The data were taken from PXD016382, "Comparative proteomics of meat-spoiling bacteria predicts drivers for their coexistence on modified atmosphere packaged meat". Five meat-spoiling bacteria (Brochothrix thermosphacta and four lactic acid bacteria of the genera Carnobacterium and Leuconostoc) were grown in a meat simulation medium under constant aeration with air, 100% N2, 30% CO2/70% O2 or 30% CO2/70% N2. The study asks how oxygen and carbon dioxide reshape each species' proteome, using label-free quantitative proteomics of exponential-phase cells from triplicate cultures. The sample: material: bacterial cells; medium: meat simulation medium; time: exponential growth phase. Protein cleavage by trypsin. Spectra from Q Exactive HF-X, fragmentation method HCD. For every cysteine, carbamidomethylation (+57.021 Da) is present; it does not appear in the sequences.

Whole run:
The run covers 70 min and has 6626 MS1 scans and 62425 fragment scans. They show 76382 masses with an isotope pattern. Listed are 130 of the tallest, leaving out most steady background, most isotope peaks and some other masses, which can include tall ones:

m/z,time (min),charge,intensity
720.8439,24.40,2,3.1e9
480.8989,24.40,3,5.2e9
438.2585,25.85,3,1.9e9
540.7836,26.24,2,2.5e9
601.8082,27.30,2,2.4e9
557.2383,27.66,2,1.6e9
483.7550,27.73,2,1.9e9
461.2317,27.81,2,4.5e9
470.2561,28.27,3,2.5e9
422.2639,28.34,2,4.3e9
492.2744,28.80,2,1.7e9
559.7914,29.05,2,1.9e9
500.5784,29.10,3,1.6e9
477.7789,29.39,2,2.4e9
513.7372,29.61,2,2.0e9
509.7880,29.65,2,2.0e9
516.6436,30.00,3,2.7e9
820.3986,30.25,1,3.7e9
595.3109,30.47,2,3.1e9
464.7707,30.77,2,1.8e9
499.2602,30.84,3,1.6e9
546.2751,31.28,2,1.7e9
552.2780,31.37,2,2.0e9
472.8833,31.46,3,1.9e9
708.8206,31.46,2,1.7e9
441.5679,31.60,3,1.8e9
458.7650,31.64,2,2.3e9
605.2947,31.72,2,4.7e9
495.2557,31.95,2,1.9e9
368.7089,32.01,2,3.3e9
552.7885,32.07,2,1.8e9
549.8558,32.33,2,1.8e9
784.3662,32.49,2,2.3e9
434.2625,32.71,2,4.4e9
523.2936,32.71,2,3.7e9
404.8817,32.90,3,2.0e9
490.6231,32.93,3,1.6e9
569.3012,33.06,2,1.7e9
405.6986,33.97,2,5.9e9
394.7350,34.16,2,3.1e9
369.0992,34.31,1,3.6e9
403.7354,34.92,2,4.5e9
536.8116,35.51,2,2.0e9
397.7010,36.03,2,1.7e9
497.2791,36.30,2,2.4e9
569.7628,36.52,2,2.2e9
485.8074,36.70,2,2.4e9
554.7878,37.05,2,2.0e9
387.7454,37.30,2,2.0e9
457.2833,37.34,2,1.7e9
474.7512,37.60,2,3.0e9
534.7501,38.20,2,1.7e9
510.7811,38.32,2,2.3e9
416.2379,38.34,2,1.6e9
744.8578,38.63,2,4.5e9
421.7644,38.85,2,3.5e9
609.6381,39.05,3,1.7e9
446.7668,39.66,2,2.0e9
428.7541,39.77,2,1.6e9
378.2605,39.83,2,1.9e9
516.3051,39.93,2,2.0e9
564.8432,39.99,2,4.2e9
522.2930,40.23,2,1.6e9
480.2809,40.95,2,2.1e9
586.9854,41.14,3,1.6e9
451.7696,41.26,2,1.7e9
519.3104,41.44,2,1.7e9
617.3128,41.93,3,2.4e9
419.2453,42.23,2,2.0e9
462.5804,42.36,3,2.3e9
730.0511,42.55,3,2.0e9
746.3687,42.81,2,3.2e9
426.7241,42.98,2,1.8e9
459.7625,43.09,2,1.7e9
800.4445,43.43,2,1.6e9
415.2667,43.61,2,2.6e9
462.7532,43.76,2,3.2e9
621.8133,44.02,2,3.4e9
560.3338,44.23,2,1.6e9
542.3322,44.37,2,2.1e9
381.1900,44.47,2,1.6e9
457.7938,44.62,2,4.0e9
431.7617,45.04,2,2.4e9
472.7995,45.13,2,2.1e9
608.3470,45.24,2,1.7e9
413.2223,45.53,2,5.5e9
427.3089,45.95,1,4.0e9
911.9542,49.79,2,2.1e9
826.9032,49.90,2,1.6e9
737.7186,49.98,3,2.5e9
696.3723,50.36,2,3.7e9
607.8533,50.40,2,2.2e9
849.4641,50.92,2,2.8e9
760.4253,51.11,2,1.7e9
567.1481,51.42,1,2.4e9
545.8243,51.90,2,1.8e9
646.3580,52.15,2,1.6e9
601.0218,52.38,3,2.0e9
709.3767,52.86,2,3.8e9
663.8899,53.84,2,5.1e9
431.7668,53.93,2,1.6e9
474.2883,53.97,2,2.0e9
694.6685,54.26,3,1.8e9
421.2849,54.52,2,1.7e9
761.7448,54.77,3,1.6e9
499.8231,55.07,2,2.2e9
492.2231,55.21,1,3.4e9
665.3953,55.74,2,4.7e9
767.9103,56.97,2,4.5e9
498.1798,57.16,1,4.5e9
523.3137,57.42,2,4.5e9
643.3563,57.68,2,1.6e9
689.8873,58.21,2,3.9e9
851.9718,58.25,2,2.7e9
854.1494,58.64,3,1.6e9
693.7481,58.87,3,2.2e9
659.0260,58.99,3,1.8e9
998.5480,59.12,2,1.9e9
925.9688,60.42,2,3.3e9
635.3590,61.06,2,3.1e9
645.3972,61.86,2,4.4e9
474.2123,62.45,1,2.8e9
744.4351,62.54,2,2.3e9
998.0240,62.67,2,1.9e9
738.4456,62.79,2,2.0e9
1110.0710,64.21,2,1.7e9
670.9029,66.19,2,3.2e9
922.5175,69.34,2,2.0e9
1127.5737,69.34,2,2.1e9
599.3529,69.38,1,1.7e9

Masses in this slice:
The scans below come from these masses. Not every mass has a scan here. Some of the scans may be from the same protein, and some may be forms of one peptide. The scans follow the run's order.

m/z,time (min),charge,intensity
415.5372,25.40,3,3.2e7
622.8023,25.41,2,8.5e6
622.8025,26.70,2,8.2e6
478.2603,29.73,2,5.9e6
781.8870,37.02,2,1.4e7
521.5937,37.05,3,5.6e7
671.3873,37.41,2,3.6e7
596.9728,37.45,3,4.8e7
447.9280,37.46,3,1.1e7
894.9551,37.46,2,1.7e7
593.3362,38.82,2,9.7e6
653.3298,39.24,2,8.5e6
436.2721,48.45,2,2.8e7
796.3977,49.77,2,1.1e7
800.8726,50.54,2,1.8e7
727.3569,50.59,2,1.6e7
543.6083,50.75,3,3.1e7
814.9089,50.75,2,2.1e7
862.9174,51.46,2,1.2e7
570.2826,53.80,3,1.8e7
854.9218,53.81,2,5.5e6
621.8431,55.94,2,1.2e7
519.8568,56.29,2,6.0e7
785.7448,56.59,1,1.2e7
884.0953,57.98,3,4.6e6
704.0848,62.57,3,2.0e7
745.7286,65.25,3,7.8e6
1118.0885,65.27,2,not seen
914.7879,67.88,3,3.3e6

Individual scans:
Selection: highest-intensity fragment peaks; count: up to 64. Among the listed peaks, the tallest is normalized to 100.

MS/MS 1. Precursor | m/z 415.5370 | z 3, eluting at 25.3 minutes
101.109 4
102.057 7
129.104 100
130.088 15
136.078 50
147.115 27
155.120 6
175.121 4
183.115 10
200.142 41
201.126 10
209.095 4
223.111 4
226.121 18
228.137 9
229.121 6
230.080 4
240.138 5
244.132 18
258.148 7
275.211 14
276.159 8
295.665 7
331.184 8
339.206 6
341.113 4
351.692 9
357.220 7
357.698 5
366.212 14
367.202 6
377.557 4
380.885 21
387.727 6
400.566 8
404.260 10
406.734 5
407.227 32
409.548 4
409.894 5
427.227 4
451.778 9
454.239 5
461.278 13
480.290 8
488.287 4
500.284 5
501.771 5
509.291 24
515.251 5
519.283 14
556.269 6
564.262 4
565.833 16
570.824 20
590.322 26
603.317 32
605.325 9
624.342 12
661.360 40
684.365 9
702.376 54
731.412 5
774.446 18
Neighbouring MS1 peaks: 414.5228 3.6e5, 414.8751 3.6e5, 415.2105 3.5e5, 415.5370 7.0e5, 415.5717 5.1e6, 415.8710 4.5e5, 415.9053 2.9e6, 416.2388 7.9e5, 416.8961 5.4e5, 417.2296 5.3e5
What each peak is: 147.115 y1+ +K; 275.211 y2+ +K; 461.278 y4+ +AD; 624.342 y5+ +Y; 229.121 b2+ +VE; 129.104 y1-H2O+; 130.088 y1-NH3+; 564.262 y9-H2O++; 201.126 a2+; 101.109 Imm-K; 102.057 Imm-E; 136.078 Imm-Y
Call: VEDNYYADKK
Confidence: 0.99
Source protein: Septation ring formation regulator EzrA (ezrA, A0AAW9JUH8)

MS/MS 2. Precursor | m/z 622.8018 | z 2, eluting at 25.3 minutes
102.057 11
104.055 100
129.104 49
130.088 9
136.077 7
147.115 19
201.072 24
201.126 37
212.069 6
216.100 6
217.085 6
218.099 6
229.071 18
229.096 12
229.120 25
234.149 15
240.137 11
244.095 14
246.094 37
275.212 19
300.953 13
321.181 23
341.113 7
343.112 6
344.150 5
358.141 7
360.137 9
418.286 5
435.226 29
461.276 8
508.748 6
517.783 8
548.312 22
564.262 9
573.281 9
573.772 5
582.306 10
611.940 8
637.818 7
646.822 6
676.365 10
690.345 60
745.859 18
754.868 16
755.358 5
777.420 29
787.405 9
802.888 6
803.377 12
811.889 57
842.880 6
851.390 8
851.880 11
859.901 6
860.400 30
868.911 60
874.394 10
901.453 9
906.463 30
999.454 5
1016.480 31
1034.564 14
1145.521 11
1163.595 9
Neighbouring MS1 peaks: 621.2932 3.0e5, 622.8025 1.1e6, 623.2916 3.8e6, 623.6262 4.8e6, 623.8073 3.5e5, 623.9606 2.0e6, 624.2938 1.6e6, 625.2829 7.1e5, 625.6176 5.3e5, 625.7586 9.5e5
The same neutral mass as scan 1, at another charge and at about the same time. The peaks in common include scan 1's b2+, y1+, y2+ and y4+.
What each peak is: 147.115 y1+ +K; 275.212 y2+ +K; 461.276 y4+ +AD; 787.405 y6+ +YY; 901.453 y7+ +N; 1016.480 y8+ +D; 508.748 y8++; 1145.521 y9+ +E; 229.120 b2+ +VE; 344.150 b3+ +D; 129.104 y1-H2O+; 130.088 y1-NH3+; 999.454 y8-NH3+; 564.262 y9-H2O++; 201.126 a2+; 102.057 Imm-E; 136.077 Imm-Y
Call: VEDNYYADKK
Confidence: 0.99
Source protein: Septation ring formation regulator EzrA (ezrA, A0AAW9JUH8)
Probably co-isolated: MNNESEEKETQLNSSK, 3+, precursor 623.29. Ions: 234.149 y2+; 246.094 b2+; 321.181 y3+; 360.137 b3+; 435.226 y4+; 548.312 y5+; 777.420 y7+; 906.463 y8+; 1034.564 y9+

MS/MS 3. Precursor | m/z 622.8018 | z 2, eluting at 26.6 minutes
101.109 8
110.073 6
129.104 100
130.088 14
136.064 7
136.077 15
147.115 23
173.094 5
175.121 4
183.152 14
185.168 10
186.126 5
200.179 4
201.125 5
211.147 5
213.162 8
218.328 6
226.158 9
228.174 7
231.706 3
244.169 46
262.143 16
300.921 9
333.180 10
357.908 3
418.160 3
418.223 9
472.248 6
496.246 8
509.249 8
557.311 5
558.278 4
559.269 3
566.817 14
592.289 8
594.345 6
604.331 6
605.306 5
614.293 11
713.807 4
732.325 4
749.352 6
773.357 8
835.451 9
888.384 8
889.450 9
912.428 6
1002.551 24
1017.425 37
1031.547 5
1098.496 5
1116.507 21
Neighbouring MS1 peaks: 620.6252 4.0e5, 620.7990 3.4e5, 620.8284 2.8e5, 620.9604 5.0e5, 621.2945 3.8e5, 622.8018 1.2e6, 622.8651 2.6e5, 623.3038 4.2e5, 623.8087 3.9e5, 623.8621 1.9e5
What each peak is: 147.115 y1+ +K; 262.143 y2+ +D; 333.180 y3+ +A; 496.246 y4+ +Y; 773.357 y6+ +NY; 888.384 y7+ +D; 1017.425 y8+ +E; 1116.507 y9+ +V; 228.174 b2+ +KV; 472.248 b4+ +ED; 749.352 b6+ +NY; 912.428 b7+ +Y; 1098.496 b9+ +AD; 129.104 y1-H2O+; 130.088 y1-NH3+; 211.147 b2-NH3+; 732.325 b6-NH3+; 101.109 a1+; 200.179 a2+; 614.293 precursor-NH3++; 136.077 Imm-Y
Call: KVEDNYYADK
Confidence: 0.99
Source protein: Septation ring formation regulator EzrA (ezrA, A0AAW9JUH8)

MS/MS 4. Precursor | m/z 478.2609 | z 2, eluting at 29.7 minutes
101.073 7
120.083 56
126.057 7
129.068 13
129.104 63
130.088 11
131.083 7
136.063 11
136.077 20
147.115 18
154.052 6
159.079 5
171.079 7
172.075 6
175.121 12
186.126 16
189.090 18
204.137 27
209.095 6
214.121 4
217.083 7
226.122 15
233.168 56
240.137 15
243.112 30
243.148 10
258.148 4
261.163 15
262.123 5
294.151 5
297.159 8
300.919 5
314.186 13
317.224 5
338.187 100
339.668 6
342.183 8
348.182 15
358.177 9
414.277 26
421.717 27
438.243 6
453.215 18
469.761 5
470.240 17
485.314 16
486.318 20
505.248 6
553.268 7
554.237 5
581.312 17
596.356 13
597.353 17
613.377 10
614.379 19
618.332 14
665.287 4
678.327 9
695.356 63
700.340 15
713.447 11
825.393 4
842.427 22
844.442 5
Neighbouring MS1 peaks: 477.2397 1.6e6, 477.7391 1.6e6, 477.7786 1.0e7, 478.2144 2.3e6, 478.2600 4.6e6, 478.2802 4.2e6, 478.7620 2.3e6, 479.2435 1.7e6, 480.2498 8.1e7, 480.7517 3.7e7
What each peak is: 175.121 y1+ +R; 338.187 y2+ +Y; 453.215 y3+ +D; 581.312 y4+ +K; 695.356 y5+ +N; 348.182 y5++; 842.427 y6+ +F; 421.717 y6++; 261.163 b2+ +LF; 618.332 b5+ +NKD; 678.327 y5-NH3+; 339.668 y5-NH3++; 825.393 y6-NH3+; 358.177 b3-NH3+; 233.168 a2+; 243.148 NK internal; 262.123 FN internal; 505.248 FNKD internal; 120.083 Imm-F; 136.077 Imm-Y
Call: LFNKDYR
Confidence: 0.99
Source protein: Septation ring formation regulator EzrA (ezrA, A0AAW9JUH8)
Probably co-isolated: AGNVQAPIGK, 2+, precursor 477.78. Ions: 129.068 b2+; 147.115 y1+; 204.137 y2+; 243.112 b3+; 317.224 y3+; 342.183 b4+; 414.277 y4+; 470.240 b5+; 485.314 y5+; 613.377 y6+

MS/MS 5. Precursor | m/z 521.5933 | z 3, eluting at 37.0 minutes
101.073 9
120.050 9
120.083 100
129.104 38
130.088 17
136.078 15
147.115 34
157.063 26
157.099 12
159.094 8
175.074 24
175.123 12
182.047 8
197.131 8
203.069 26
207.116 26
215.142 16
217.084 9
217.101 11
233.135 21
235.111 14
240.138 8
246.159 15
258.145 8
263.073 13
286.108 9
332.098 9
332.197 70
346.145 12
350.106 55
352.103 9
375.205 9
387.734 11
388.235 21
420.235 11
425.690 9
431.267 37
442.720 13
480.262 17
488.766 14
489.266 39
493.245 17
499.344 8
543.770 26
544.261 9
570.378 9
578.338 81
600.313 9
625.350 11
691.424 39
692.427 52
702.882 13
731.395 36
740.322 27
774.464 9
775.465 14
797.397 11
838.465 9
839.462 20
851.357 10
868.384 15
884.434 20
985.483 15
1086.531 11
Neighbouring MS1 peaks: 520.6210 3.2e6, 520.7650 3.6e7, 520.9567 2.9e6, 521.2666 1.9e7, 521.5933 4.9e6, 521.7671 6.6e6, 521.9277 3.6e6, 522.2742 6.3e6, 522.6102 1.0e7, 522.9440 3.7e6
What each peak is: 175.123 y1+ +R; 246.159 y2+ +A; 375.205 y3+ +E; 625.350 y5+ +HI; 797.397 y7+ +GD; 884.434 y8+ +S; 442.720 y8++; 985.483 y9+ +T; 493.245 y9++; 1086.531 y10+ +T; 543.770 y10++; 600.313 y11++ +L; 235.111 b2+ +FS; 217.101 b2-H2O+; 346.145 b3-H2O+; 207.116 a2+; 120.083 Imm-F
Call: FSELTTSGDHIEAR
Confidence: 0.99
Source protein: Septation ring formation regulator EzrA (ezrA, A0AAW9JUH8)
Probably co-isolated: SDM(ox)IFVGQK, 2+, precursor 520.76. Ions: 147.115 y1+; 203.069 b2+; 332.197 y3+; 350.106 b3+; 431.267 y4+; 578.338 y5+; 691.424 y6+; 838.465 y7+

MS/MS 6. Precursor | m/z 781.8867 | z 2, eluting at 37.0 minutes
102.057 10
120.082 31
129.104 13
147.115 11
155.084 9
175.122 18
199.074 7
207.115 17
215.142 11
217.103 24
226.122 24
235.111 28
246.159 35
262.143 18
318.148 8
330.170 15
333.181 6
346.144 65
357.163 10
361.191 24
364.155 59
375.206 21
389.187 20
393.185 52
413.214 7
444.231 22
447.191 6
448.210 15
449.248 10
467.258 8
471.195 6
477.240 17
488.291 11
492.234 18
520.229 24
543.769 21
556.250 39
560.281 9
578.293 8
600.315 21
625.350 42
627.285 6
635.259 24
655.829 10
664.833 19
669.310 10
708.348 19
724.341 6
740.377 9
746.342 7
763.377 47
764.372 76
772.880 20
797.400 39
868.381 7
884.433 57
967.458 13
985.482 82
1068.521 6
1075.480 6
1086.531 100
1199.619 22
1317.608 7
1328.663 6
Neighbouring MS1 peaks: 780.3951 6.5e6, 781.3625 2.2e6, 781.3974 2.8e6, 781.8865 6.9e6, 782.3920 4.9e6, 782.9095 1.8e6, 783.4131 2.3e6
Same neutral mass as scan 5, at another charge and at about the same time. Recurring here: that scan's y3+, y5+, y7+, y8+, y9+, y10+, y10++ and y11++.
What each peak is: 175.122 y1+ +R; 246.159 y2+ +A; 375.206 y3+ +E; 488.291 y4+ +I; 625.350 y5+ +H; 740.377 y6+ +D; 797.400 y7+ +G; 884.433 y8+ +S; 985.482 y9+ +T; 1086.531 y10+ +T; 543.769 y10++; 1199.619 y11+ +L; 600.315 y11++; 1328.663 y12+ +E; 664.833 y12++; 708.348 y13++ +S; 235.111 b2+ +FS; 364.155 b3+ +E; 477.240 b4+ +L; 578.293 b5+ +T; 1075.480 b10+; 1317.608 b12+ +IE; 1068.521 y10-H2O+; 655.829 y12-H2O++; 217.103 b2-H2O+; 346.144 b3-H2O+; 560.281 b5-H2O+; 207.115 a2+; 449.248 a4+; 772.880 precursor-H2O++; 215.142 LT internal; 330.170 SEL internal; 102.057 Imm-E; 120.082 Imm-F
Call: FSELTTSGDHIEAR
Confidence: 0.99
Source protein: Septation ring formation regulator EzrA (ezrA, A0AAW9JUH8)

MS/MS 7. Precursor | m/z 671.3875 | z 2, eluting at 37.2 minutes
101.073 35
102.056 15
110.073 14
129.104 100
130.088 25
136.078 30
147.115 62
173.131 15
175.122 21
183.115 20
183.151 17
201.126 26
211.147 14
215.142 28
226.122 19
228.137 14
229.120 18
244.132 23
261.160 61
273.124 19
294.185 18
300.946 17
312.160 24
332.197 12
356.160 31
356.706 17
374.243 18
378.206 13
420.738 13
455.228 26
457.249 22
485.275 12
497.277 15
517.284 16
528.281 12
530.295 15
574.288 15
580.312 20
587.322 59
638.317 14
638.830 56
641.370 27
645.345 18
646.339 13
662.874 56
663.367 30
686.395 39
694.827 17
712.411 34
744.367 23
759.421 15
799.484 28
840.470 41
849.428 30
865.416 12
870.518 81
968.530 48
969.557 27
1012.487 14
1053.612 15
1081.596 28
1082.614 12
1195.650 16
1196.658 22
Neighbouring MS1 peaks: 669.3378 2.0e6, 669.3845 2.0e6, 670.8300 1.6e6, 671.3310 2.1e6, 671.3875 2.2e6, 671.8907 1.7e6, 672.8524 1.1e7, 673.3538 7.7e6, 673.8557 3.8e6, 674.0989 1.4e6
What each peak is: 147.115 y1+ +K; 261.160 y2+ +N; 374.243 y3+ +L; 528.281 b4+; 641.370 b5+ +L; 712.411 b6+ +A; 356.706 b6++; 840.470 b7+ +Q; 420.738 b7++; 968.530 b8+ +Q; 1081.596 b9+ +L; 1195.650 b10+ +N; 129.104 y1-H2O+; 130.088 y1-NH3+; 244.132 y2-NH3+; 485.275 y4-NH3+; 1053.612 a9+; 662.874 precursor-NH3++; 101.073 Imm-Q; 102.056 Imm-E; 1196.658 b10+ M+1
Call: RIEELAQQLNK
Confidence: 0.99
Source protein: Septation ring formation regulator EzrA (ezrA, A0AAW9JUH8)
Probably co-isolated: SGQTVAIVGPTGAGK, 2+, precursor 671.88. Ions: 273.124 b3+; 332.197 y4+; 587.322 y7+; 686.395 y8+; 870.518 y10+

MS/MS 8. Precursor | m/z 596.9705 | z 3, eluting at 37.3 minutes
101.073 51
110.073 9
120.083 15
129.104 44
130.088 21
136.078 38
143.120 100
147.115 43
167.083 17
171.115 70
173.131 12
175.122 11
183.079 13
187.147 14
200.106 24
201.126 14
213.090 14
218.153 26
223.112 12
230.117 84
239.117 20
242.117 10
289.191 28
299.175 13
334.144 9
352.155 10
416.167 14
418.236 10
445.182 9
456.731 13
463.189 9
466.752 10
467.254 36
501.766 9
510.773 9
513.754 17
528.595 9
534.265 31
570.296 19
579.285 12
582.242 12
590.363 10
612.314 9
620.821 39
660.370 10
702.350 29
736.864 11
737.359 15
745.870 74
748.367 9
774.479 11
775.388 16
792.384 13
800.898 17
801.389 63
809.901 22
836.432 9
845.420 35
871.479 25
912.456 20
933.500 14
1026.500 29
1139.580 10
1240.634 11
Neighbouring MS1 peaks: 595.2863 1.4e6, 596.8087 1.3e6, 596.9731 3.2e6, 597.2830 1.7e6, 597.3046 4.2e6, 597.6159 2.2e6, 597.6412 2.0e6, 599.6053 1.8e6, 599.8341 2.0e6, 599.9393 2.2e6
What each peak is: 147.115 y1+ +K; 218.153 y2+ +A; 289.191 y3+ +A; 418.236 y4+ +E; 660.370 y6+ +EL; 775.388 y7+ +D; 912.456 y8+ +H; 456.731 y8++; 1026.500 y9+ +N; 513.754 y9++; 1139.580 y10+ +L; 570.296 y10++; 1240.634 y11+ +T; 620.821 y11++; 702.350 y12++ +Y; 745.870 y13++ +S; 809.901 y14++ +Q; 845.420 y15++ +A; 171.115 b2+ +VA; 299.175 b3+ +Q; 129.104 y1-H2O+; 130.088 y1-NH3+; 201.126 y2-NH3+; 736.864 y13-H2O++; 737.359 y13-NH3++; 800.898 y14-H2O++; 801.389 y14-NH3++; 143.120 a2+; 200.106 AQ internal; 334.144 SYT-H2O internal; 352.155 SYT internal; 101.073 Imm-Q; 110.073 Imm-H; 136.078 Imm-Y
Call: VAQSYTLNHDELEAAK
Confidence: 0.99
Source protein: Septation ring formation regulator EzrA (ezrA, A0AAW9JUH8)

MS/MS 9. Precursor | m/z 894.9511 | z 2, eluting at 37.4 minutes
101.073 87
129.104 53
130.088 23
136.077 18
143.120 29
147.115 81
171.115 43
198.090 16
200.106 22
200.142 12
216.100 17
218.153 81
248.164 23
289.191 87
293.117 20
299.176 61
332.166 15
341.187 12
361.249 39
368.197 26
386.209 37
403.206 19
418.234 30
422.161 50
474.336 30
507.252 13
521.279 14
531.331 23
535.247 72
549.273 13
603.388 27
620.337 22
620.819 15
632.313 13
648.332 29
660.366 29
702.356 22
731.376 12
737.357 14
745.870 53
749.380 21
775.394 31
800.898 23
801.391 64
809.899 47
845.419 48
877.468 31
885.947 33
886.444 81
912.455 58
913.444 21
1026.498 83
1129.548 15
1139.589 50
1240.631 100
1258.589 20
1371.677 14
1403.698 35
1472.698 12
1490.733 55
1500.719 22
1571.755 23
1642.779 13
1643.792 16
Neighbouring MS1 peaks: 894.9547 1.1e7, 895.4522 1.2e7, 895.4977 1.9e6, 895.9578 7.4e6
The same neutral mass as scan 8, in a different charge state and at about the same time. Recurring here: scan 8's y9+, y10+, y11+, y11++, y12++, y13++, y14++ and y15++.
What each peak is: 147.115 y1+ +K; 218.153 y2+ +A; 289.191 y3+ +A; 418.234 y4+ +E; 660.366 y6+ +EL; 775.394 y7+ +D; 912.455 y8+ +H; 1026.498 y9+ +N; 1139.589 y10+ +L; 1240.631 y11+ +T; 620.819 y11++; 1403.698 y12+ +Y; 702.356 y12++; 1490.733 y13+ +S; 745.870 y13++; 809.899 y14++ +Q; 845.419 y15++ +A; 171.115 b2+ +VA; 299.176 b3+ +Q; 386.209 b4+ +S; 549.273 b5+ +Y; 1129.548 b10+; 1258.589 b11+ +E; 1371.677 b12+ +L; 1500.719 b13+ +E; 1571.755 b14+ +A; 1642.779 b15+ +A; 129.104 y1-H2O+; 130.088 y1-NH3+; 200.142 y2-H2O+; 737.357 y13-NH3++; 800.898 y14-H2O++; 801.391 y14-NH3++; 368.197 b4-H2O+; 632.313 b6-H2O+; 143.120 a2+; 521.279 a5+; 885.947 precursor-H2O++; 886.444 precursor-NH3++; 198.090 QS-H2O internal; 200.106 AQ internal; 216.100 QS internal; 101.073 Imm-Q; 136.077 Imm-Y; 1643.792 b15+ M+1
Call: VAQSYTLNHDELEAAK
Confidence: 0.99
Source protein: Septation ring formation regulator EzrA (ezrA, A0AAW9JUH8)

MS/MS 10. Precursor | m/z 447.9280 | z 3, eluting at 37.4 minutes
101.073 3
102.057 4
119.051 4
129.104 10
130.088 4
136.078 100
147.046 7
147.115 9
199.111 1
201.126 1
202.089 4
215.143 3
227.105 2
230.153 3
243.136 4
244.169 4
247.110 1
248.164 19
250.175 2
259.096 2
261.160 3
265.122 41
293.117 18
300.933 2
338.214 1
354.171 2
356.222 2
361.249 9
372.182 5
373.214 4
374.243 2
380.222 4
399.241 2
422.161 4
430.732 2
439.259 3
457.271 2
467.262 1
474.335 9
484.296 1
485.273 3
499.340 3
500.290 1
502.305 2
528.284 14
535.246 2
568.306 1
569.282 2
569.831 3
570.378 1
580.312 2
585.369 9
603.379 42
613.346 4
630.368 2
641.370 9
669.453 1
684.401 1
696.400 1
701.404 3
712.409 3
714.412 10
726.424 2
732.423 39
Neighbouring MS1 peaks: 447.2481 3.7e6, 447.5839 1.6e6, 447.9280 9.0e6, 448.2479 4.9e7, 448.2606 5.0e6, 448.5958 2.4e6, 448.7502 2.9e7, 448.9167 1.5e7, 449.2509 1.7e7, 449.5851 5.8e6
Same neutral mass as scan 7, at another charge and at about the same time. Recurring here: that scan's b4+, b5+, b6+, y1+, y2+ and y3+.
What each peak is: 147.115 y1+ +K; 261.160 y2+ +N; 374.243 y3+ +L; 502.305 y4+ +Q; 630.368 y5+ +Q; 701.404 y6+ +A; 399.241 b3+ +RIE; 528.284 b4+ +E; 641.370 b5+ +L; 712.409 b6+ +A; 129.104 y1-H2O+; 130.088 y1-NH3+; 484.296 y4-H2O+; 485.273 y4-NH3+; 500.290 a4+; 101.073 Imm-Q; 102.057 Imm-E
Call: RIEELAQQLNK
Confidence: 0.90
Source protein: Septation ring formation regulator EzrA (ezrA, A0AAW9JUH8)
Probably co-isolated: YEELLTK, 2+, precursor 448.25. Ions: 248.164 y2+; 293.117 b2+; 361.249 y3+; 422.161 b3+; 474.335 y4+; 535.246 b4+; 603.379 y5+; 732.423 y6+

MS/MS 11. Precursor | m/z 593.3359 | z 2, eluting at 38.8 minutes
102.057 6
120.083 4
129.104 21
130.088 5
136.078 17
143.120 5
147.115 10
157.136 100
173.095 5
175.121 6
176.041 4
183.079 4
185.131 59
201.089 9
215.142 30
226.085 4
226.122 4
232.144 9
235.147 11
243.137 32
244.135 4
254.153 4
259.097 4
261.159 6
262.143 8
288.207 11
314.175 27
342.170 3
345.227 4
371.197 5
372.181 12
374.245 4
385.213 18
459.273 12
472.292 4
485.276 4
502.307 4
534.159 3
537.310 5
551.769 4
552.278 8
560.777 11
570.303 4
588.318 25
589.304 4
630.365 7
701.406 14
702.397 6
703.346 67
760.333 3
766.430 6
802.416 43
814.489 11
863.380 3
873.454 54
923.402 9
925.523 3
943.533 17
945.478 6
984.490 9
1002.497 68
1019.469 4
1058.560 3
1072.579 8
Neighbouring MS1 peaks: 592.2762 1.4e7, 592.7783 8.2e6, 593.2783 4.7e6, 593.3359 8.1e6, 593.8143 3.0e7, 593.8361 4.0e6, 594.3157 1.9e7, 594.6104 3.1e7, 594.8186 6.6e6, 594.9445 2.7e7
Against scan 7, the neutral mass is about 156.10 Da lighter. Recurring here: scan 7's y1+, y2+ and y3+. Moved by the same mass: that scan's b4+ to 372.181 (b3+ here).
What each peak is: 147.115 y1+ +K; 261.159 y2+ +N; 374.245 y3+ +L; 502.307 y4+ +Q; 630.365 y5+ +Q; 701.406 y6+ +A; 814.489 y7+ +L; 943.533 y8+ +E; 1072.579 y9+ +E; 243.137 b2+ +IE; 372.181 b3+ +E; 129.104 y1-H2O+; 130.088 y1-NH3+; 244.135 y2-NH3+; 485.276 y4-NH3+; 925.523 y8-H2O+; 215.142 a2+; 102.057 Imm-E
Call: IEELAQQLNK
Confidence: 0.99
Source protein: Septation ring formation regulator EzrA (ezrA, A0AAW9JUH8)

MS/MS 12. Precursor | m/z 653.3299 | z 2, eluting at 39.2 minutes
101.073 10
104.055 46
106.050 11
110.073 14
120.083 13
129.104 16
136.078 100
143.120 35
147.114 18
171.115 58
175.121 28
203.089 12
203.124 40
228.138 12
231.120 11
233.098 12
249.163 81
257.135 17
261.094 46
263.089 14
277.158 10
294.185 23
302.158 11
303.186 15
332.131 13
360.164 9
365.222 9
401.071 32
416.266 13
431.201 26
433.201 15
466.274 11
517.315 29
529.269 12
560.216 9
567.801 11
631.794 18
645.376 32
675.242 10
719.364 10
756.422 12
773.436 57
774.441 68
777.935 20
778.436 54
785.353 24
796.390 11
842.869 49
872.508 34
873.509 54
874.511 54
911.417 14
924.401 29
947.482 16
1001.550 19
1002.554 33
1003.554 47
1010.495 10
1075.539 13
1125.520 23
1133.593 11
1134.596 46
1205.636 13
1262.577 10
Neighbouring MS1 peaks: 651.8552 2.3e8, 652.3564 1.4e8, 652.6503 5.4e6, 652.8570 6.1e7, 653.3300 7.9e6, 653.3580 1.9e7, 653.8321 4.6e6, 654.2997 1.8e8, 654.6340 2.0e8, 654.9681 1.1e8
What each peak is: 147.114 y1+ +K; 719.364 y6+; 947.482 y8+ +DI; 1075.539 y9+ +Q; 231.120 b2+ +MV; 129.104 y1-H2O+; 529.269 y9-H2O++; 203.124 a2+; 101.073 Imm-Q; 104.055 Imm-M
Call: MVQDIETNIDK
Confidence: 0.90
Source protein: Septation ring formation regulator EzrA (ezrA, A0AAW9JUH8)
Probably co-isolated: VAMEVQQTLQR, 2+, precursor 651.86. Ions: 171.115 b2+; 175.121 y1+; 302.158 b3+; 416.266 y3+; 431.201 b4+; 517.315 y4+; 645.376 y5+; 773.436 y6+; 872.508 y7+; 1001.550 y8+

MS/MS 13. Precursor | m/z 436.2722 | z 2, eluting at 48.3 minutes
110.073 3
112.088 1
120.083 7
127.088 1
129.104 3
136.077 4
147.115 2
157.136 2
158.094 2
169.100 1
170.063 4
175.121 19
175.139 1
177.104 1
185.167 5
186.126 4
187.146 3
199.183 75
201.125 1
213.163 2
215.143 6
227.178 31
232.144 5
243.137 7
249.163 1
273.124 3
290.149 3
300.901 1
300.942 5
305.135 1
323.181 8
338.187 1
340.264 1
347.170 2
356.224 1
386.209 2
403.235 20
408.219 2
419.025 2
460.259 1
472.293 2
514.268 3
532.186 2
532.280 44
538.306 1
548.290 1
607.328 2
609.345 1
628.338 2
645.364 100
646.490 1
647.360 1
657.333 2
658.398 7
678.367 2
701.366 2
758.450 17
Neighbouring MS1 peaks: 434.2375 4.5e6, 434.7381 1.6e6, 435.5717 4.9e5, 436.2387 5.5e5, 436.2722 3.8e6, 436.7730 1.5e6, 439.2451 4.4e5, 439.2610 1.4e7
What each peak is: 175.121 y1+ +R; 290.149 y2+ +D; 403.235 y3+ +I; 532.280 y4+ +E; 645.364 y5+ +I; 758.450 y6+ +L; 227.178 b2+ +LL; 340.264 b3+ +I; 158.094 y1-NH3+; 273.124 y2-NH3+; 386.209 y3-NH3+; 514.268 y4-H2O+; 628.338 y5-NH3+; 199.183 a2+; 215.143 IE-CO internal; 243.137 IE internal; 356.224 LIE internal; 112.088 Imm-R-NH3
Call: LLIEIDR
Confidence: 0.99
Source protein: Septation ring formation regulator EzrA (ezrA, A0AAW9JUH8)

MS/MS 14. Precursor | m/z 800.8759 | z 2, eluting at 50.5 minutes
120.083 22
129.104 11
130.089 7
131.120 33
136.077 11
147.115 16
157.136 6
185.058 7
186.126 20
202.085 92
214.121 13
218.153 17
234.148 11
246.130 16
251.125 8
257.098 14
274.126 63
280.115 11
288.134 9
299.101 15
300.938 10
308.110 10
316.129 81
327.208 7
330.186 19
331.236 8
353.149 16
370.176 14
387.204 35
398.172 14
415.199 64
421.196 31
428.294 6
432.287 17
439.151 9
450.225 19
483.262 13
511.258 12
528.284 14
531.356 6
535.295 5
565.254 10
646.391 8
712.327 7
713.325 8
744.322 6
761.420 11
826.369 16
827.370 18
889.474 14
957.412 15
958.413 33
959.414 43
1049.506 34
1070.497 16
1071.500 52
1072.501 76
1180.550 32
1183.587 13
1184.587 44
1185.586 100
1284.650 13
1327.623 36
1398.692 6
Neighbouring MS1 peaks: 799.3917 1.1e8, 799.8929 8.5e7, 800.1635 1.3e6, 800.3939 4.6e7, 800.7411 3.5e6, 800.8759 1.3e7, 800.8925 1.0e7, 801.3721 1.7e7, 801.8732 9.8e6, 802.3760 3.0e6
What each peak is: 147.115 y1+ +K; 218.153 y2+ +A; 331.236 y3+ +L; 432.287 y4+ +T; 531.356 y5+ +V; 646.391 y6+ +D; 761.420 y7+ +D; 889.474 y8+ +Q; 1049.506 y9+ +C; 1180.550 y10+ +M; 1327.623 y11+ +F; 274.126 b2+ +LC; 421.196 b3+ +F; 129.104 y1-H2O+; 130.089 y1-NH3+; 246.130 a2+; 439.151 CFM internal; 120.083 Imm-F
Call: LCFMCQDDVTLAK
Confidence: 0.99
Source protein: Septation ring formation regulator EzrA (ezrA, A0AAW9JUH8)
Probably co-isolated: SNNVIIMNFDSESK, 2+, precursor 799.39. Ions: 202.085 b2+; 234.148 y2+; 316.129 b3+; 415.199 b4+; 450.225 y4+; 528.284 b5+; 565.254 y5+; 712.327 y6+; 826.369 y7+; 957.412 y8+; 1070.497 y9+; 1183.587 y10+

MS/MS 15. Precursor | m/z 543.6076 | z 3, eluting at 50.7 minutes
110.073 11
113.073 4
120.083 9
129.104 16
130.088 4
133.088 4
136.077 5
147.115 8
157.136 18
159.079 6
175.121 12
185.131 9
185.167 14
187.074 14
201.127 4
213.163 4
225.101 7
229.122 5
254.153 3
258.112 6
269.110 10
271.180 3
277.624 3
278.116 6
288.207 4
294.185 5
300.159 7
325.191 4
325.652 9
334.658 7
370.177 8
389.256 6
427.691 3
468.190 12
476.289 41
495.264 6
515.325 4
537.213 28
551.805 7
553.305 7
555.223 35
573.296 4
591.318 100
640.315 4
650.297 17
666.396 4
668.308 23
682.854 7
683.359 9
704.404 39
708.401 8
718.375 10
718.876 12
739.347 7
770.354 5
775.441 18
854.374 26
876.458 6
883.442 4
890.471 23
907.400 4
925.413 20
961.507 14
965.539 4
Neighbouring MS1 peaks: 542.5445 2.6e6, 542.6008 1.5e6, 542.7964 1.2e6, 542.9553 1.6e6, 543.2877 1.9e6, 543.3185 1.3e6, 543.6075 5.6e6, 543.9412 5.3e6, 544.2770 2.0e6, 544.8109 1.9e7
What each peak is: 175.121 y1+ +R; 288.207 y2+ +L; 389.256 y3+ +T; 476.289 y4+ +S; 591.318 y5+ +D; 704.404 y6+ +I; 775.441 y7+ +A; 890.471 y8+ +D; 961.507 y9+ +A; 225.101 b2+ +HS; 468.190 b4+ +NE; 555.223 b5+ +S; 278.116 b5++; 668.308 b6+ +I; 334.658 b6++; 739.347 b7+ +A; 370.177 b7++; 854.374 b8+ +D; 427.691 b8++; 925.413 b9+ +A; 271.180 y2-NH3+; 537.213 b5-H2O+; 269.110 b5-H2O++; 650.297 b6-H2O+; 325.652 b6-H2O++; 907.400 b9-H2O+; 640.315 a6+; 157.136 IA-CO internal; 159.079 AD-CO internal; 185.131 IA internal; 187.074 AD internal; 201.127 SI internal; 229.122 ID internal; 258.112 ADA internal; 300.159 IAD internal; 110.073 Imm-H
Call: HSNESIADAIDSTLR
Confidence: 0.99
Source protein: Septation ring formation regulator EzrA (ezrA, A0AAW9JUH8)

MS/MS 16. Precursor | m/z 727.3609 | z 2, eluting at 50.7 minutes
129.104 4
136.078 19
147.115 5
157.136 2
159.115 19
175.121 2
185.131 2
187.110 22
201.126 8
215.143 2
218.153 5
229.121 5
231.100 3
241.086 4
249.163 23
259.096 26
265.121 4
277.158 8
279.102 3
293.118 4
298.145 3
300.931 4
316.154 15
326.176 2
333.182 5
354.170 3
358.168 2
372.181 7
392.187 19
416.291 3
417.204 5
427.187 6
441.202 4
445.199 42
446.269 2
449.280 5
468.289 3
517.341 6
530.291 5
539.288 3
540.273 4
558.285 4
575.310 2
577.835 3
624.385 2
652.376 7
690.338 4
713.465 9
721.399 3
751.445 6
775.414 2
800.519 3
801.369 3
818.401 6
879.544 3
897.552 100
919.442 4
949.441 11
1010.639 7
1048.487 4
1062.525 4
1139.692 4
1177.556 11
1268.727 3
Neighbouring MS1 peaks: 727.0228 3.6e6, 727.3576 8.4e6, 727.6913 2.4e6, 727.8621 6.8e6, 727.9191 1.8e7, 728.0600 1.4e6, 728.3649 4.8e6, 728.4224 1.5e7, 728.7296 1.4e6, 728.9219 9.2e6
What each peak is: 147.115 y1+ +K; 218.153 y2+ +A; 333.182 y3+ +D; 446.269 y4+ +I; 575.310 y5+ +E; 690.338 y6+ +D; 818.401 y7+ +Q; 949.441 y8+ +M; 1062.525 y9+ +L; 1177.556 y10+ +D; 277.158 b2+ +LY; 392.187 b3+ +D; 129.104 y1-H2O+; 201.126 y2-NH3+; 316.154 y3-NH3+; 558.285 y5-NH3+; 801.369 y7-NH3+; 249.163 a2+; 358.168 DEI internal; 136.078 Imm-Y
Call: LYDLMQDEIDAK
Confidence: 0.99
Source protein: Septation ring formation regulator EzrA (ezrA, A0AAW9JUH8)
Probably co-isolated: SVEEIPSPVTGIVK, 2+, precursor 727.92. Ions: 187.110 b2+; 416.291 y4+; 445.199 b4+; 517.341 y5+; 713.465 y7+; 897.552 y9+; 1010.639 y10+; 1268.727 y12+

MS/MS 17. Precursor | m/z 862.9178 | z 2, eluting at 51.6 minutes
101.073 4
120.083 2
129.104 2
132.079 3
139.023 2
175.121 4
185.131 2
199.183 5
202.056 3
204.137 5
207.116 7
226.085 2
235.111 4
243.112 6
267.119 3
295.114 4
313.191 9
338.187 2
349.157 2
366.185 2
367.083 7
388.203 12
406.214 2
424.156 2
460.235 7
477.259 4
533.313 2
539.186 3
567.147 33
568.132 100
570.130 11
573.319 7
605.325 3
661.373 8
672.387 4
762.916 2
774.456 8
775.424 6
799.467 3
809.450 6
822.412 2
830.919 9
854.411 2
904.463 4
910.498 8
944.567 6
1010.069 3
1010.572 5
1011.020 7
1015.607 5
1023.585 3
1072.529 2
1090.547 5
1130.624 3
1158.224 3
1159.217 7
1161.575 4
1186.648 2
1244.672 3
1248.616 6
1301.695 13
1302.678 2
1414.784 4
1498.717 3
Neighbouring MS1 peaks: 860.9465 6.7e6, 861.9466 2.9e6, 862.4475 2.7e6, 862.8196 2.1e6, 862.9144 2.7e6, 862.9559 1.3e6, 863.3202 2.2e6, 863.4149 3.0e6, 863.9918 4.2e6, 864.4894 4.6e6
What each peak is: 175.121 y1+ +R; 460.235 y4+ +GNN; 573.319 y5+ +I; 672.387 y6+ +V; 809.450 y7+ +H; 910.498 y8+ +T; 1023.585 y9+ +L; 1186.648 y10+ +Y; 295.114 b2+ +M(ox)F; 424.156 b3+ +E; 539.186 b4+ +D; 267.119 a2+; 830.919 precursor-CH4SO++; 854.411 precursor-NH3++; 120.083 Imm-F
Call: M(ox)FEDYLTHVIGNNR
Confidence: 0.90
Source protein: Septation ring formation regulator EzrA (ezrA, A0AAW9JUH8)

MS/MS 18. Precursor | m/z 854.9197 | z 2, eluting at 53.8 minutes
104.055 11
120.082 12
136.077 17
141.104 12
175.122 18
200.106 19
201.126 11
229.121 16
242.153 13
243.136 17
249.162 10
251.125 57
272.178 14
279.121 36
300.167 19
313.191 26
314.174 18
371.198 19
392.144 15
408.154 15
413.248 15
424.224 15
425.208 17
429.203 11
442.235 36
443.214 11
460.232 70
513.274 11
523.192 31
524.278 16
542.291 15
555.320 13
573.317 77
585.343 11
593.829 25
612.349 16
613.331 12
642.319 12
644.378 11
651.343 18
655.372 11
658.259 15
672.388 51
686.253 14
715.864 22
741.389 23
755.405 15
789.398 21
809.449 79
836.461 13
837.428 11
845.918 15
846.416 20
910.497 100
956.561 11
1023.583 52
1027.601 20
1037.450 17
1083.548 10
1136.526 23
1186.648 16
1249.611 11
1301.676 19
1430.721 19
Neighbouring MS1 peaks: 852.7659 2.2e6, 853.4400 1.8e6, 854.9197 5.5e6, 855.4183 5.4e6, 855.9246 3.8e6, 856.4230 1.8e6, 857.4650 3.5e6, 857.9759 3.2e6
Against scan 17, this peptide measures about 16.00 Da lighter. Recurring here: scan 17's y1+, y4+, y5+, y6+, y7+, y8+, y9+ and y10+. Shifted by that mass: scan 17's b2+ to 279.121, b4+ to 523.192.
What each peak is: 175.122 y1+ +R; 460.232 y4+ +GNN; 573.317 y5+ +I; 672.388 y6+ +V; 809.449 y7+ +H; 910.497 y8+ +T; 1023.583 y9+ +L; 1186.648 y10+ +Y; 593.829 y10++; 1301.676 y11+ +D; 651.343 y11++; 1430.721 y12+ +E; 715.864 y12++; 789.398 y13++ +F; 279.121 b2+ +MF; 523.192 b4+ +ED; 686.253 b5+ +Y; 1037.450 b8+ +LTH; 1136.526 b9+ +V; 1249.611 b10+ +I; 251.125 a2+; 658.259 a5+; 845.918 precursor-H2O++; 104.055 Imm-M; 120.082 Imm-F; 136.077 Imm-Y; 846.416 precursor-H2O++ M+1
Call: MFEDYLTHVIGNNR
Confidence: 0.99
Source protein: Septation ring formation regulator EzrA (ezrA, A0AAW9JUH8)

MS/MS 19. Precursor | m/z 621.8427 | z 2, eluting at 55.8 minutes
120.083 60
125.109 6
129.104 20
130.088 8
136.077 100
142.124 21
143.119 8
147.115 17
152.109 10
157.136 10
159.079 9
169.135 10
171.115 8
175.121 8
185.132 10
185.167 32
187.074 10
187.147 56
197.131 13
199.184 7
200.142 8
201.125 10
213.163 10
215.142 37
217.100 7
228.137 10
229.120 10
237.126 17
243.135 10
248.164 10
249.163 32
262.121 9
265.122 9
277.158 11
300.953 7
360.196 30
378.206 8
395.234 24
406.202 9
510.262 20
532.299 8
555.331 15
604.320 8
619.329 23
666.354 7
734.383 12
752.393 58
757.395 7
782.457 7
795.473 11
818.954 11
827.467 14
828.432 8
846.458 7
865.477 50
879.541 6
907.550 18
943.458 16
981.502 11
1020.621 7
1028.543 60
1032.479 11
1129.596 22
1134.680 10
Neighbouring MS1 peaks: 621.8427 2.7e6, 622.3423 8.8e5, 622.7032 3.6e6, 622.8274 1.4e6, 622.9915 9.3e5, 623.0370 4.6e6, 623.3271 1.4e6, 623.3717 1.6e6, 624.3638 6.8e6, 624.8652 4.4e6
What each peak is: 147.115 y1+ +K; 248.164 y2+ +T; 395.234 y3+ +F; 510.262 y4+ +D; 752.393 y6+ +EL; 865.477 y7+ +L; 1028.543 y8+ +Y; 1129.596 y9+ +T; 215.142 b2+ +LT; 378.206 b3+ +Y; 129.104 y1-H2O+; 130.088 y1-NH3+; 734.383 y6-H2O+; 197.131 b2-H2O+; 360.196 b3-H2O+; 187.147 a2+; 201.125 LD-CO internal; 229.120 LD internal; 237.126 TY-CO internal; 243.135 LE internal; 249.163 YL-CO internal; 265.122 TY internal; 277.158 YL internal; 406.202 YLE internal; 120.083 Imm-F; 136.077 Imm-Y
Call: LTYLELDFTK
Confidence: 0.99
Source protein: Septation ring formation regulator EzrA (ezrA, A0AAW9JUH8)

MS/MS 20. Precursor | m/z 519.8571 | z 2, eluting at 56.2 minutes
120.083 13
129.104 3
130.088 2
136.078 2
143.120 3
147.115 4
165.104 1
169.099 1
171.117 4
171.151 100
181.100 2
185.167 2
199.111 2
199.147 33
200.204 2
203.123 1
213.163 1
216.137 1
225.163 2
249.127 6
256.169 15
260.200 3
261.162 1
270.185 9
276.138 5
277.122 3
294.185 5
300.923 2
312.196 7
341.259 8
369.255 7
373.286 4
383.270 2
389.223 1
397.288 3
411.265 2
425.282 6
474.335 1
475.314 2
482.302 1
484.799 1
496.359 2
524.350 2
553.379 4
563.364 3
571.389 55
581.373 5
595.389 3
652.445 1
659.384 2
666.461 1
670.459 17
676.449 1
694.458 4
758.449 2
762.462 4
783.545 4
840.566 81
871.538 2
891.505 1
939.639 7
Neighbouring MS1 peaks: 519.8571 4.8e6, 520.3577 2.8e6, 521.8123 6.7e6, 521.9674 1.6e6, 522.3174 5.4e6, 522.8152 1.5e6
What each peak is: 147.115 y1+ +K; 260.200 y2+ +L; 373.286 y3+ +L; 474.335 y4+ +T; 571.389 y5+ +P; 670.459 y6+ +V; 783.545 y7+ +L; 840.566 y8+ +G; 939.639 y9+ +V; 199.147 b2+ +VV; 256.169 b3+ +G; 369.255 b4+ +L; 129.104 y1-H2O+; 130.088 y1-NH3+; 553.379 y5-H2O+; 652.445 y6-H2O+; 383.270 y7-H2O++; 171.151 a2+; 341.259 a4+; 181.100 PT-H2O internal; 185.167 LV-CO internal; 199.111 PT internal; 213.163 LV internal; 270.185 VGL internal; 294.185 PTL-H2O internal; 312.196 PTL internal; 411.265 LVPT internal; 425.282 PTLL internal
Call: VVGLVPTLLK
Confidence: 0.99
Source protein: Septation ring formation regulator EzrA (ezrA, A0AAW9JUH8)

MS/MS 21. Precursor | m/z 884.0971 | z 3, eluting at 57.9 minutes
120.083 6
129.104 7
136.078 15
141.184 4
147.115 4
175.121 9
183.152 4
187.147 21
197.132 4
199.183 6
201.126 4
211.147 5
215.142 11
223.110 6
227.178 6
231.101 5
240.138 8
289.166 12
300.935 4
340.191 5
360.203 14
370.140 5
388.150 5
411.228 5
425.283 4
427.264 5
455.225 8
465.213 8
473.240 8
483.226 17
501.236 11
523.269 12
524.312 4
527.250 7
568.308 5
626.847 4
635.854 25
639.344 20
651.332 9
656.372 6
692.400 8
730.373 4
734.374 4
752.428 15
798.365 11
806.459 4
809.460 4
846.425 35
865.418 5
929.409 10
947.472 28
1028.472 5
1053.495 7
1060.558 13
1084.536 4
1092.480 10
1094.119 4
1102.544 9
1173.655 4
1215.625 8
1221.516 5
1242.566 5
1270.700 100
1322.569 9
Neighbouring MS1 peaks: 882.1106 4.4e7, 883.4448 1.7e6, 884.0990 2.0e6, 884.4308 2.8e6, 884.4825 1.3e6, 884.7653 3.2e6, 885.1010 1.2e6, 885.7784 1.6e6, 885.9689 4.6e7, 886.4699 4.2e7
What each peak is: 175.121 y1+ +R; 289.166 y2+ +N; 360.203 y3+ +A; 523.269 y4+ +Y; 651.332 y5+ +Q; 798.365 y6+ +M(ox); 929.409 y7+ +M; 465.213 y7++; 1092.480 y8+ +Y; 1221.516 y9+ +E; 1322.569 y10+ +T; 730.373 b6+; 1102.544 b10+; 1215.625 b11+ +L; 1028.472 y8-CH4SO+; 240.138 b2-H2O+; 1084.536 b10-H2O+; 136.078 Imm-Y
Call: EKTEEIVDSALLTEYMM(ox)QYANR
Confidence: 0.95
Source protein: Septation ring formation regulator EzrA (ezrA, A0AAW9JUH8)

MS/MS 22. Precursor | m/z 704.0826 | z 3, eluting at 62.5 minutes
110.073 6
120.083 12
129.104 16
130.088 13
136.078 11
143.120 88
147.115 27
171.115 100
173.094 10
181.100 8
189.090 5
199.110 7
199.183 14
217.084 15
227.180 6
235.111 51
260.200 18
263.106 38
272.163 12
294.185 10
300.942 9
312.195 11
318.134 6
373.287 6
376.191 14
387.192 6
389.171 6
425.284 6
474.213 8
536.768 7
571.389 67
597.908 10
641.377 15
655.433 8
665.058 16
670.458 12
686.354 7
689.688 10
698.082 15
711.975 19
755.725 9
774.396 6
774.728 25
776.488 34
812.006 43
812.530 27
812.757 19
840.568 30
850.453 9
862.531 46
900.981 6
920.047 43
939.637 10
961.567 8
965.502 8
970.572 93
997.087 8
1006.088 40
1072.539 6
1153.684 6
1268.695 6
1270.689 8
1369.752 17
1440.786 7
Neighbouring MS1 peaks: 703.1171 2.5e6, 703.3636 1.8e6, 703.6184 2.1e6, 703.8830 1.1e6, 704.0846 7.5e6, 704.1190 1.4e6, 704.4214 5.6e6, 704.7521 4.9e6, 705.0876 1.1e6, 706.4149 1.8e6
Against scan 20, the neutral mass is about 1071.53 Da heavier. The peaks in common include that scan's y1+, y2+, y3+, y5+, y6+, y8+ and y9+. Moved by the same mass: that scan's b2+ to 1270.689 (b12+ here), b4+ to 1440.786 (b14+ here).
What each peak is: 147.115 y1+ +K; 260.200 y2+ +L; 373.287 y3+ +L; 571.389 y5+ +PT; 670.458 y6+ +V; 840.568 y8+ +GL; 939.637 y9+ +V; 597.908 y11++ +RV; 776.488 y14++ +ELD; 812.006 y15++ +A; 862.531 y16++ +T; 920.047 y17++ +D; 970.572 y18++ +T; 1006.088 y19++ +A; 171.115 b2+ +VA; 272.163 b3+ +T; 387.192 b4+ +D; 1072.539 b10+; 536.768 b10++; 1270.689 b12+ +VV; 1440.786 b14+ +GL; 129.104 y1-H2O+; 130.088 y1-NH3+; 961.567 y18-H2O++; 997.087 y19-H2O++; 143.120 a2+; 698.082 precursor-H2O+++; 173.094 AT internal; 181.100 PT-H2O internal; 189.090 TD-CO internal; 199.110 PT internal; 199.183 LL-CO internal; 217.084 TD internal; 227.180 LL internal; 294.185 PTL-H2O internal; 312.195 PTL internal; 318.134 TDT internal; 389.171 ATDT internal; 425.284 PTLL internal
Call: VATDTAELDRVVGLVPTLLK
Confidence: 0.99
Source protein: Septation ring formation regulator EzrA (ezrA, A0AAW9JUH8)

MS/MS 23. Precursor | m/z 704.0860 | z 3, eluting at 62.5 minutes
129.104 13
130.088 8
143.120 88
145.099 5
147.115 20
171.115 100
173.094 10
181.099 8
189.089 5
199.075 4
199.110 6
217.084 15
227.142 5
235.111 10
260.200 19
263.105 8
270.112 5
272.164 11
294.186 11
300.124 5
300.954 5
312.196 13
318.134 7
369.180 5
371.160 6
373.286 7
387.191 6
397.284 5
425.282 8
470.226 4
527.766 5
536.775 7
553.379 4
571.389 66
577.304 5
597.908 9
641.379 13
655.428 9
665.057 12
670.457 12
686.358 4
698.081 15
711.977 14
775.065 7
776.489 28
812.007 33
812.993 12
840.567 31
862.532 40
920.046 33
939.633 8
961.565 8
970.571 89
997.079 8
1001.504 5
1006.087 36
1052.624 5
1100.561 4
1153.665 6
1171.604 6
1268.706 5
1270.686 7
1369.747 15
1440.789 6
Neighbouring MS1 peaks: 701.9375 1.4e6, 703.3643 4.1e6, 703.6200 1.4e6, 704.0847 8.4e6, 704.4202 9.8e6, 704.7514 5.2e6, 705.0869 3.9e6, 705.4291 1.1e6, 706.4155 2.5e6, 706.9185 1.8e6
Same precursor as scan 22 and at about the same time. Shared peaks include scan 22's y9+, y11++, y14++, y15++, y16++, y17++, y18++ and y19++.
What each peak is: 147.115 y1+ +K; 260.200 y2+ +L; 373.286 y3+ +L; 571.389 y5+ +PT; 670.457 y6+ +V; 840.567 y8+ +GL; 939.633 y9+ +V; 597.908 y11++ +RV; 655.428 y12++ +D; 776.489 y14++ +EL; 812.007 y15++ +A; 862.532 y16++ +T; 920.046 y17++ +D; 970.571 y18++ +T; 1006.087 y19++ +A; 171.115 b2+ +VA; 272.164 b3+ +T; 387.191 b4+ +D; 536.775 b10++; 1171.604 b11+ +V; 1270.686 b12+ +V; 1440.789 b14+ +GL; 129.104 y1-H2O+; 130.088 y1-NH3+; 553.379 y5-H2O+; 961.565 y18-H2O++; 997.079 y19-H2O++; 369.180 b4-H2O+; 470.226 b5-H2O+; 527.766 b10-H2O++; 577.304 b11-H2O++; 143.120 a2+; 698.081 precursor-H2O+++; 145.099 AT-CO internal; 173.094 AT internal; 181.099 PT-H2O internal; 189.089 TD-CO internal; 199.075 TD-H2O internal; 199.110 PT internal; 217.084 TD internal; 294.186 PTL-H2O internal; 300.124 TDT-H2O internal; 312.196 PTL internal; 318.134 TDT internal; 425.282 PTLL internal
Call: VATDTAELDRVVGLVPTLLK
Confidence: 0.99
Source protein: Septation ring formation regulator EzrA (ezrA, A0AAW9JUH8)

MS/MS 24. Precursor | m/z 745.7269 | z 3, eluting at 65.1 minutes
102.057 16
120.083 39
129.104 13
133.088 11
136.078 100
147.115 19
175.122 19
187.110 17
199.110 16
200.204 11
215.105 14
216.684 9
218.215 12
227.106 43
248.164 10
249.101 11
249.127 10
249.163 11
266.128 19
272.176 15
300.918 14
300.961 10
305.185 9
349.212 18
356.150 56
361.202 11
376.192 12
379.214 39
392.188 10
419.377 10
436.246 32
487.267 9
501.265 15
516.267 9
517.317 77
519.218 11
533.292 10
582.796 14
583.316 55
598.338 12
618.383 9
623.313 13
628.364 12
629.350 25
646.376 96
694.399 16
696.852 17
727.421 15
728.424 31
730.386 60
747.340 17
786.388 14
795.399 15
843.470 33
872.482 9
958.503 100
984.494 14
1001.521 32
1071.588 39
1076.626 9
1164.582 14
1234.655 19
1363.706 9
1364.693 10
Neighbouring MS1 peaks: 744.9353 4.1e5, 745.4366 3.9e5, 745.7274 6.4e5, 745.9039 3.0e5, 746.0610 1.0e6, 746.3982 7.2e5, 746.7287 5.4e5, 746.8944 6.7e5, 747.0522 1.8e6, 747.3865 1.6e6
What each peak is: 147.115 y1+ +K; 248.164 y2+ +T; 349.212 y3+ +T; 436.246 y4+ +S; 583.316 y5+ +F; 730.386 y6+ +F; 843.470 y7+ +L; 958.503 y8+ +D; 1071.588 y9+ +L; 1234.655 y10+ +Y; 1363.706 y11+ +E; 795.399 y13++ +PE; 266.128 b2+ +QH; 379.214 b3+ +L; 533.292 b5+ +PG; 646.376 b6+ +L; 872.482 b8+ +PE; 1001.521 b9+ +E; 501.265 b9++; 1164.582 b10+ +Y; 582.796 b10++; 696.852 b12++ +LD; 129.104 y1-H2O+; 786.388 y13-H2O++; 249.101 b2-NH3+; 361.202 b3-H2O+; 516.267 b5-NH3+; 628.364 b6-H2O+; 629.350 b6-NH3+; 984.494 b9-NH3+; 618.383 a6+; 199.110 PE-CO internal; 227.106 PE internal; 356.150 PEE internal; 376.192 DLF internal; 392.188 YLD internal; 519.218 PEEY internal; 623.313 PGLPEE internal; 102.057 Imm-E; 120.083 Imm-F; 136.078 Imm-Y
Call: QHLPGLPEEYLDLFFSTTK
Confidence: 0.99
Source protein: Septation ring formation regulator EzrA (ezrA, A0AAW9JUH8)

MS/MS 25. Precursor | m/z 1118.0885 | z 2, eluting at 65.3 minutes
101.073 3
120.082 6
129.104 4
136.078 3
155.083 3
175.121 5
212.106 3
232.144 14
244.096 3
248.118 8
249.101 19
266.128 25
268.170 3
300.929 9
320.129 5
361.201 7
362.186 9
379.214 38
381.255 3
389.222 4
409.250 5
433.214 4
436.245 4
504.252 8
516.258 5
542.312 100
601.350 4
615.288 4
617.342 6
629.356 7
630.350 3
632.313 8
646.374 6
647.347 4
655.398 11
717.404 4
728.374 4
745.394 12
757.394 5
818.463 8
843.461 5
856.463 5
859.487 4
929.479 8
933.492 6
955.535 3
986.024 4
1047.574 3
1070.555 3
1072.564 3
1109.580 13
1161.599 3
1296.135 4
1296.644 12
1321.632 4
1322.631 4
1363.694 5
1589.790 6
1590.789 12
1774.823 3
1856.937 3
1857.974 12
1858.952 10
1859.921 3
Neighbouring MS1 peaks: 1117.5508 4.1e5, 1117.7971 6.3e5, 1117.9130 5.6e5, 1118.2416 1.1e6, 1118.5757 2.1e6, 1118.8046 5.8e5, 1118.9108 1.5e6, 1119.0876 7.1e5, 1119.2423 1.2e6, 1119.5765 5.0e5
The same neutral mass as scan 24, in a different charge state and at about the same time. The peaks in common include that scan's b2+, b3+, b6+, y4+ and y11+.
What each peak is: 436.245 y4+; 1363.694 y11+; 1589.790 y13+ +PE; 1856.937 y16+ +PGL; 266.128 b2+ +QH; 379.214 b3+ +L; 646.374 b6+ +PGL; 129.104 y1-H2O+; 248.118 b2-H2O+; 249.101 b2-NH3+; 361.201 b3-H2O+; 362.186 b3-NH3+; 516.258 b5-NH3+; 101.073 a1+; 268.170 LPG internal; 381.255 LPGL internal; 120.082 Imm-F; 136.078 Imm-Y
Call: QHLPGLPEEYLDLFFSTTK
Confidence: 0.90
Source protein: Septation ring formation regulator EzrA (ezrA, A0AAW9JUH8)

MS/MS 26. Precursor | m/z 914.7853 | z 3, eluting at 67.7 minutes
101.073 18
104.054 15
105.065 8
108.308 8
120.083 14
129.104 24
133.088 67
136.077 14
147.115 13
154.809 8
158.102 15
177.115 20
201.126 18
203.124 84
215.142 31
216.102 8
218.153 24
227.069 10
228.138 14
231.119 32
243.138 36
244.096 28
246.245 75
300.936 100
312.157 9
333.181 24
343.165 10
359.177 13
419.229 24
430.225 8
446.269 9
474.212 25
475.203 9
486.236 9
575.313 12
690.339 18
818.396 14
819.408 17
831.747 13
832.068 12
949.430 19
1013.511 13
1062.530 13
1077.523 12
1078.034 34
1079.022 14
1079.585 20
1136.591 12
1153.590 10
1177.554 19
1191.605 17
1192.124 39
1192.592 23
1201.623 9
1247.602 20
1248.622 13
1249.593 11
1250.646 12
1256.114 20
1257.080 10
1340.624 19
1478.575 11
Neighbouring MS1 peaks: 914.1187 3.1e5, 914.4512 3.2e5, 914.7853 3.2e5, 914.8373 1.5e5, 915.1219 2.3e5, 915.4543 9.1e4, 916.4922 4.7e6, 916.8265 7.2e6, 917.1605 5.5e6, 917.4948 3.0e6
What each peak is: 147.115 y1+ +K; 218.153 y2+ +A; 333.181 y3+ +D; 446.269 y4+ +I; 575.313 y5+ +E; 690.339 y6+ +D; 818.396 y7+ +Q; 949.430 y8+ +M; 1062.530 y9+ +L; 1177.554 y10+ +D; 1340.624 y11+ +Y; 1013.511 y17++; 1078.034 y18++ +E; 1256.114 y21++ +QDI; 231.119 b2+ +MV; 359.177 b3+ +Q; 474.212 b4+ +D; 129.104 y1-H2O+; 201.126 y2-NH3+; 1247.602 y21-NH3++; 203.124 a2+; 343.165 VQD internal; 101.073 Imm-Q; 104.054 Imm-M; 136.077 Imm-Y
Call: MVQDIETN(deam)IDKLYDLMQDEIDAK picked at isotope +1
Confidence: 0.65
Next best: MVQDIETNIDKLYDLMQDEIDAK picked at isotope +2 [0.25]
Deamidation and a 13C precursor both add about 1 Da.
Source protein: Septation ring formation regulator EzrA (ezrA, A0AAW9JUH8)

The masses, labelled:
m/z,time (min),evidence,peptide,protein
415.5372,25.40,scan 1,VEDNYYADKK,ezrA
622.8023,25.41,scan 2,VEDNYYADKK,ezrA
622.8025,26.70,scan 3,KVEDNYYADK,ezrA
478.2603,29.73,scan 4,LFNKDYR,ezrA
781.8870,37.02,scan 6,FSELTTSGDHIEAR,ezrA
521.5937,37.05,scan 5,FSELTTSGDHIEAR,ezrA
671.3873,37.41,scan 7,RIEELAQQLNK,ezrA
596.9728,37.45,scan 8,VAQSYTLNHDELEAAK,ezrA
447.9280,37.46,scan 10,RIEELAQQLNK,ezrA
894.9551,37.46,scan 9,VAQSYTLNHDELEAAK,ezrA
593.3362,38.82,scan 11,IEELAQQLNK,ezrA
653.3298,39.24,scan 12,MVQDIETNIDK,ezrA
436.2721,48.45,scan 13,LLIEIDR,ezrA
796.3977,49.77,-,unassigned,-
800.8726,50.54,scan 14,LCFMCQDDVTLAK,ezrA
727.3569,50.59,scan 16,LYDLMQDEIDAK,ezrA
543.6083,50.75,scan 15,HSNESIADAIDSTLR,ezrA
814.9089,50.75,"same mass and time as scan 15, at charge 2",HSNESIADAIDSTLR,ezrA
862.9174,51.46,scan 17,M(ox)FEDYLTHVIGNNR,ezrA
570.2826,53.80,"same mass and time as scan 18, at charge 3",MFEDYLTHVIGNNR,ezrA
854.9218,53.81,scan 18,MFEDYLTHVIGNNR,ezrA
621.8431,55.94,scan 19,LTYLELDFTK,ezrA
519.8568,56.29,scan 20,VVGLVPTLLK,ezrA
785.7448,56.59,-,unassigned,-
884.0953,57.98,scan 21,EKTEEIVDSALLTEYMM(ox)QYANR,ezrA
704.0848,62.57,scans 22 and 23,VATDTAELDRVVGLVPTLLK,ezrA
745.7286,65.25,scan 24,QHLPGLPEEYLDLFFSTTK,ezrA
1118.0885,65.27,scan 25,QHLPGLPEEYLDLFFSTTK,ezrA
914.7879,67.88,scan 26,MVQDIETN(deam)IDKLYDLMQDEIDAK picked at isotope +1 (uncertain),ezrA

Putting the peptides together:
- Scans 1, 2, 3, 4, 5, 6, 7, 8, 9, 10, 11, 12, 13, 14, 15, 16, 17, 18, 19, 20, 21, 22, 23, 24, 25 and 26: 19 peptides of Septation ring formation regulator EzrA (ezrA, A0AAW9JUH8). These scans cover residues 175-198, 204-223, 284-306, 315-328, 330-352, 438-467, 478-512, 515-536 and 558-568 of its 571 residues.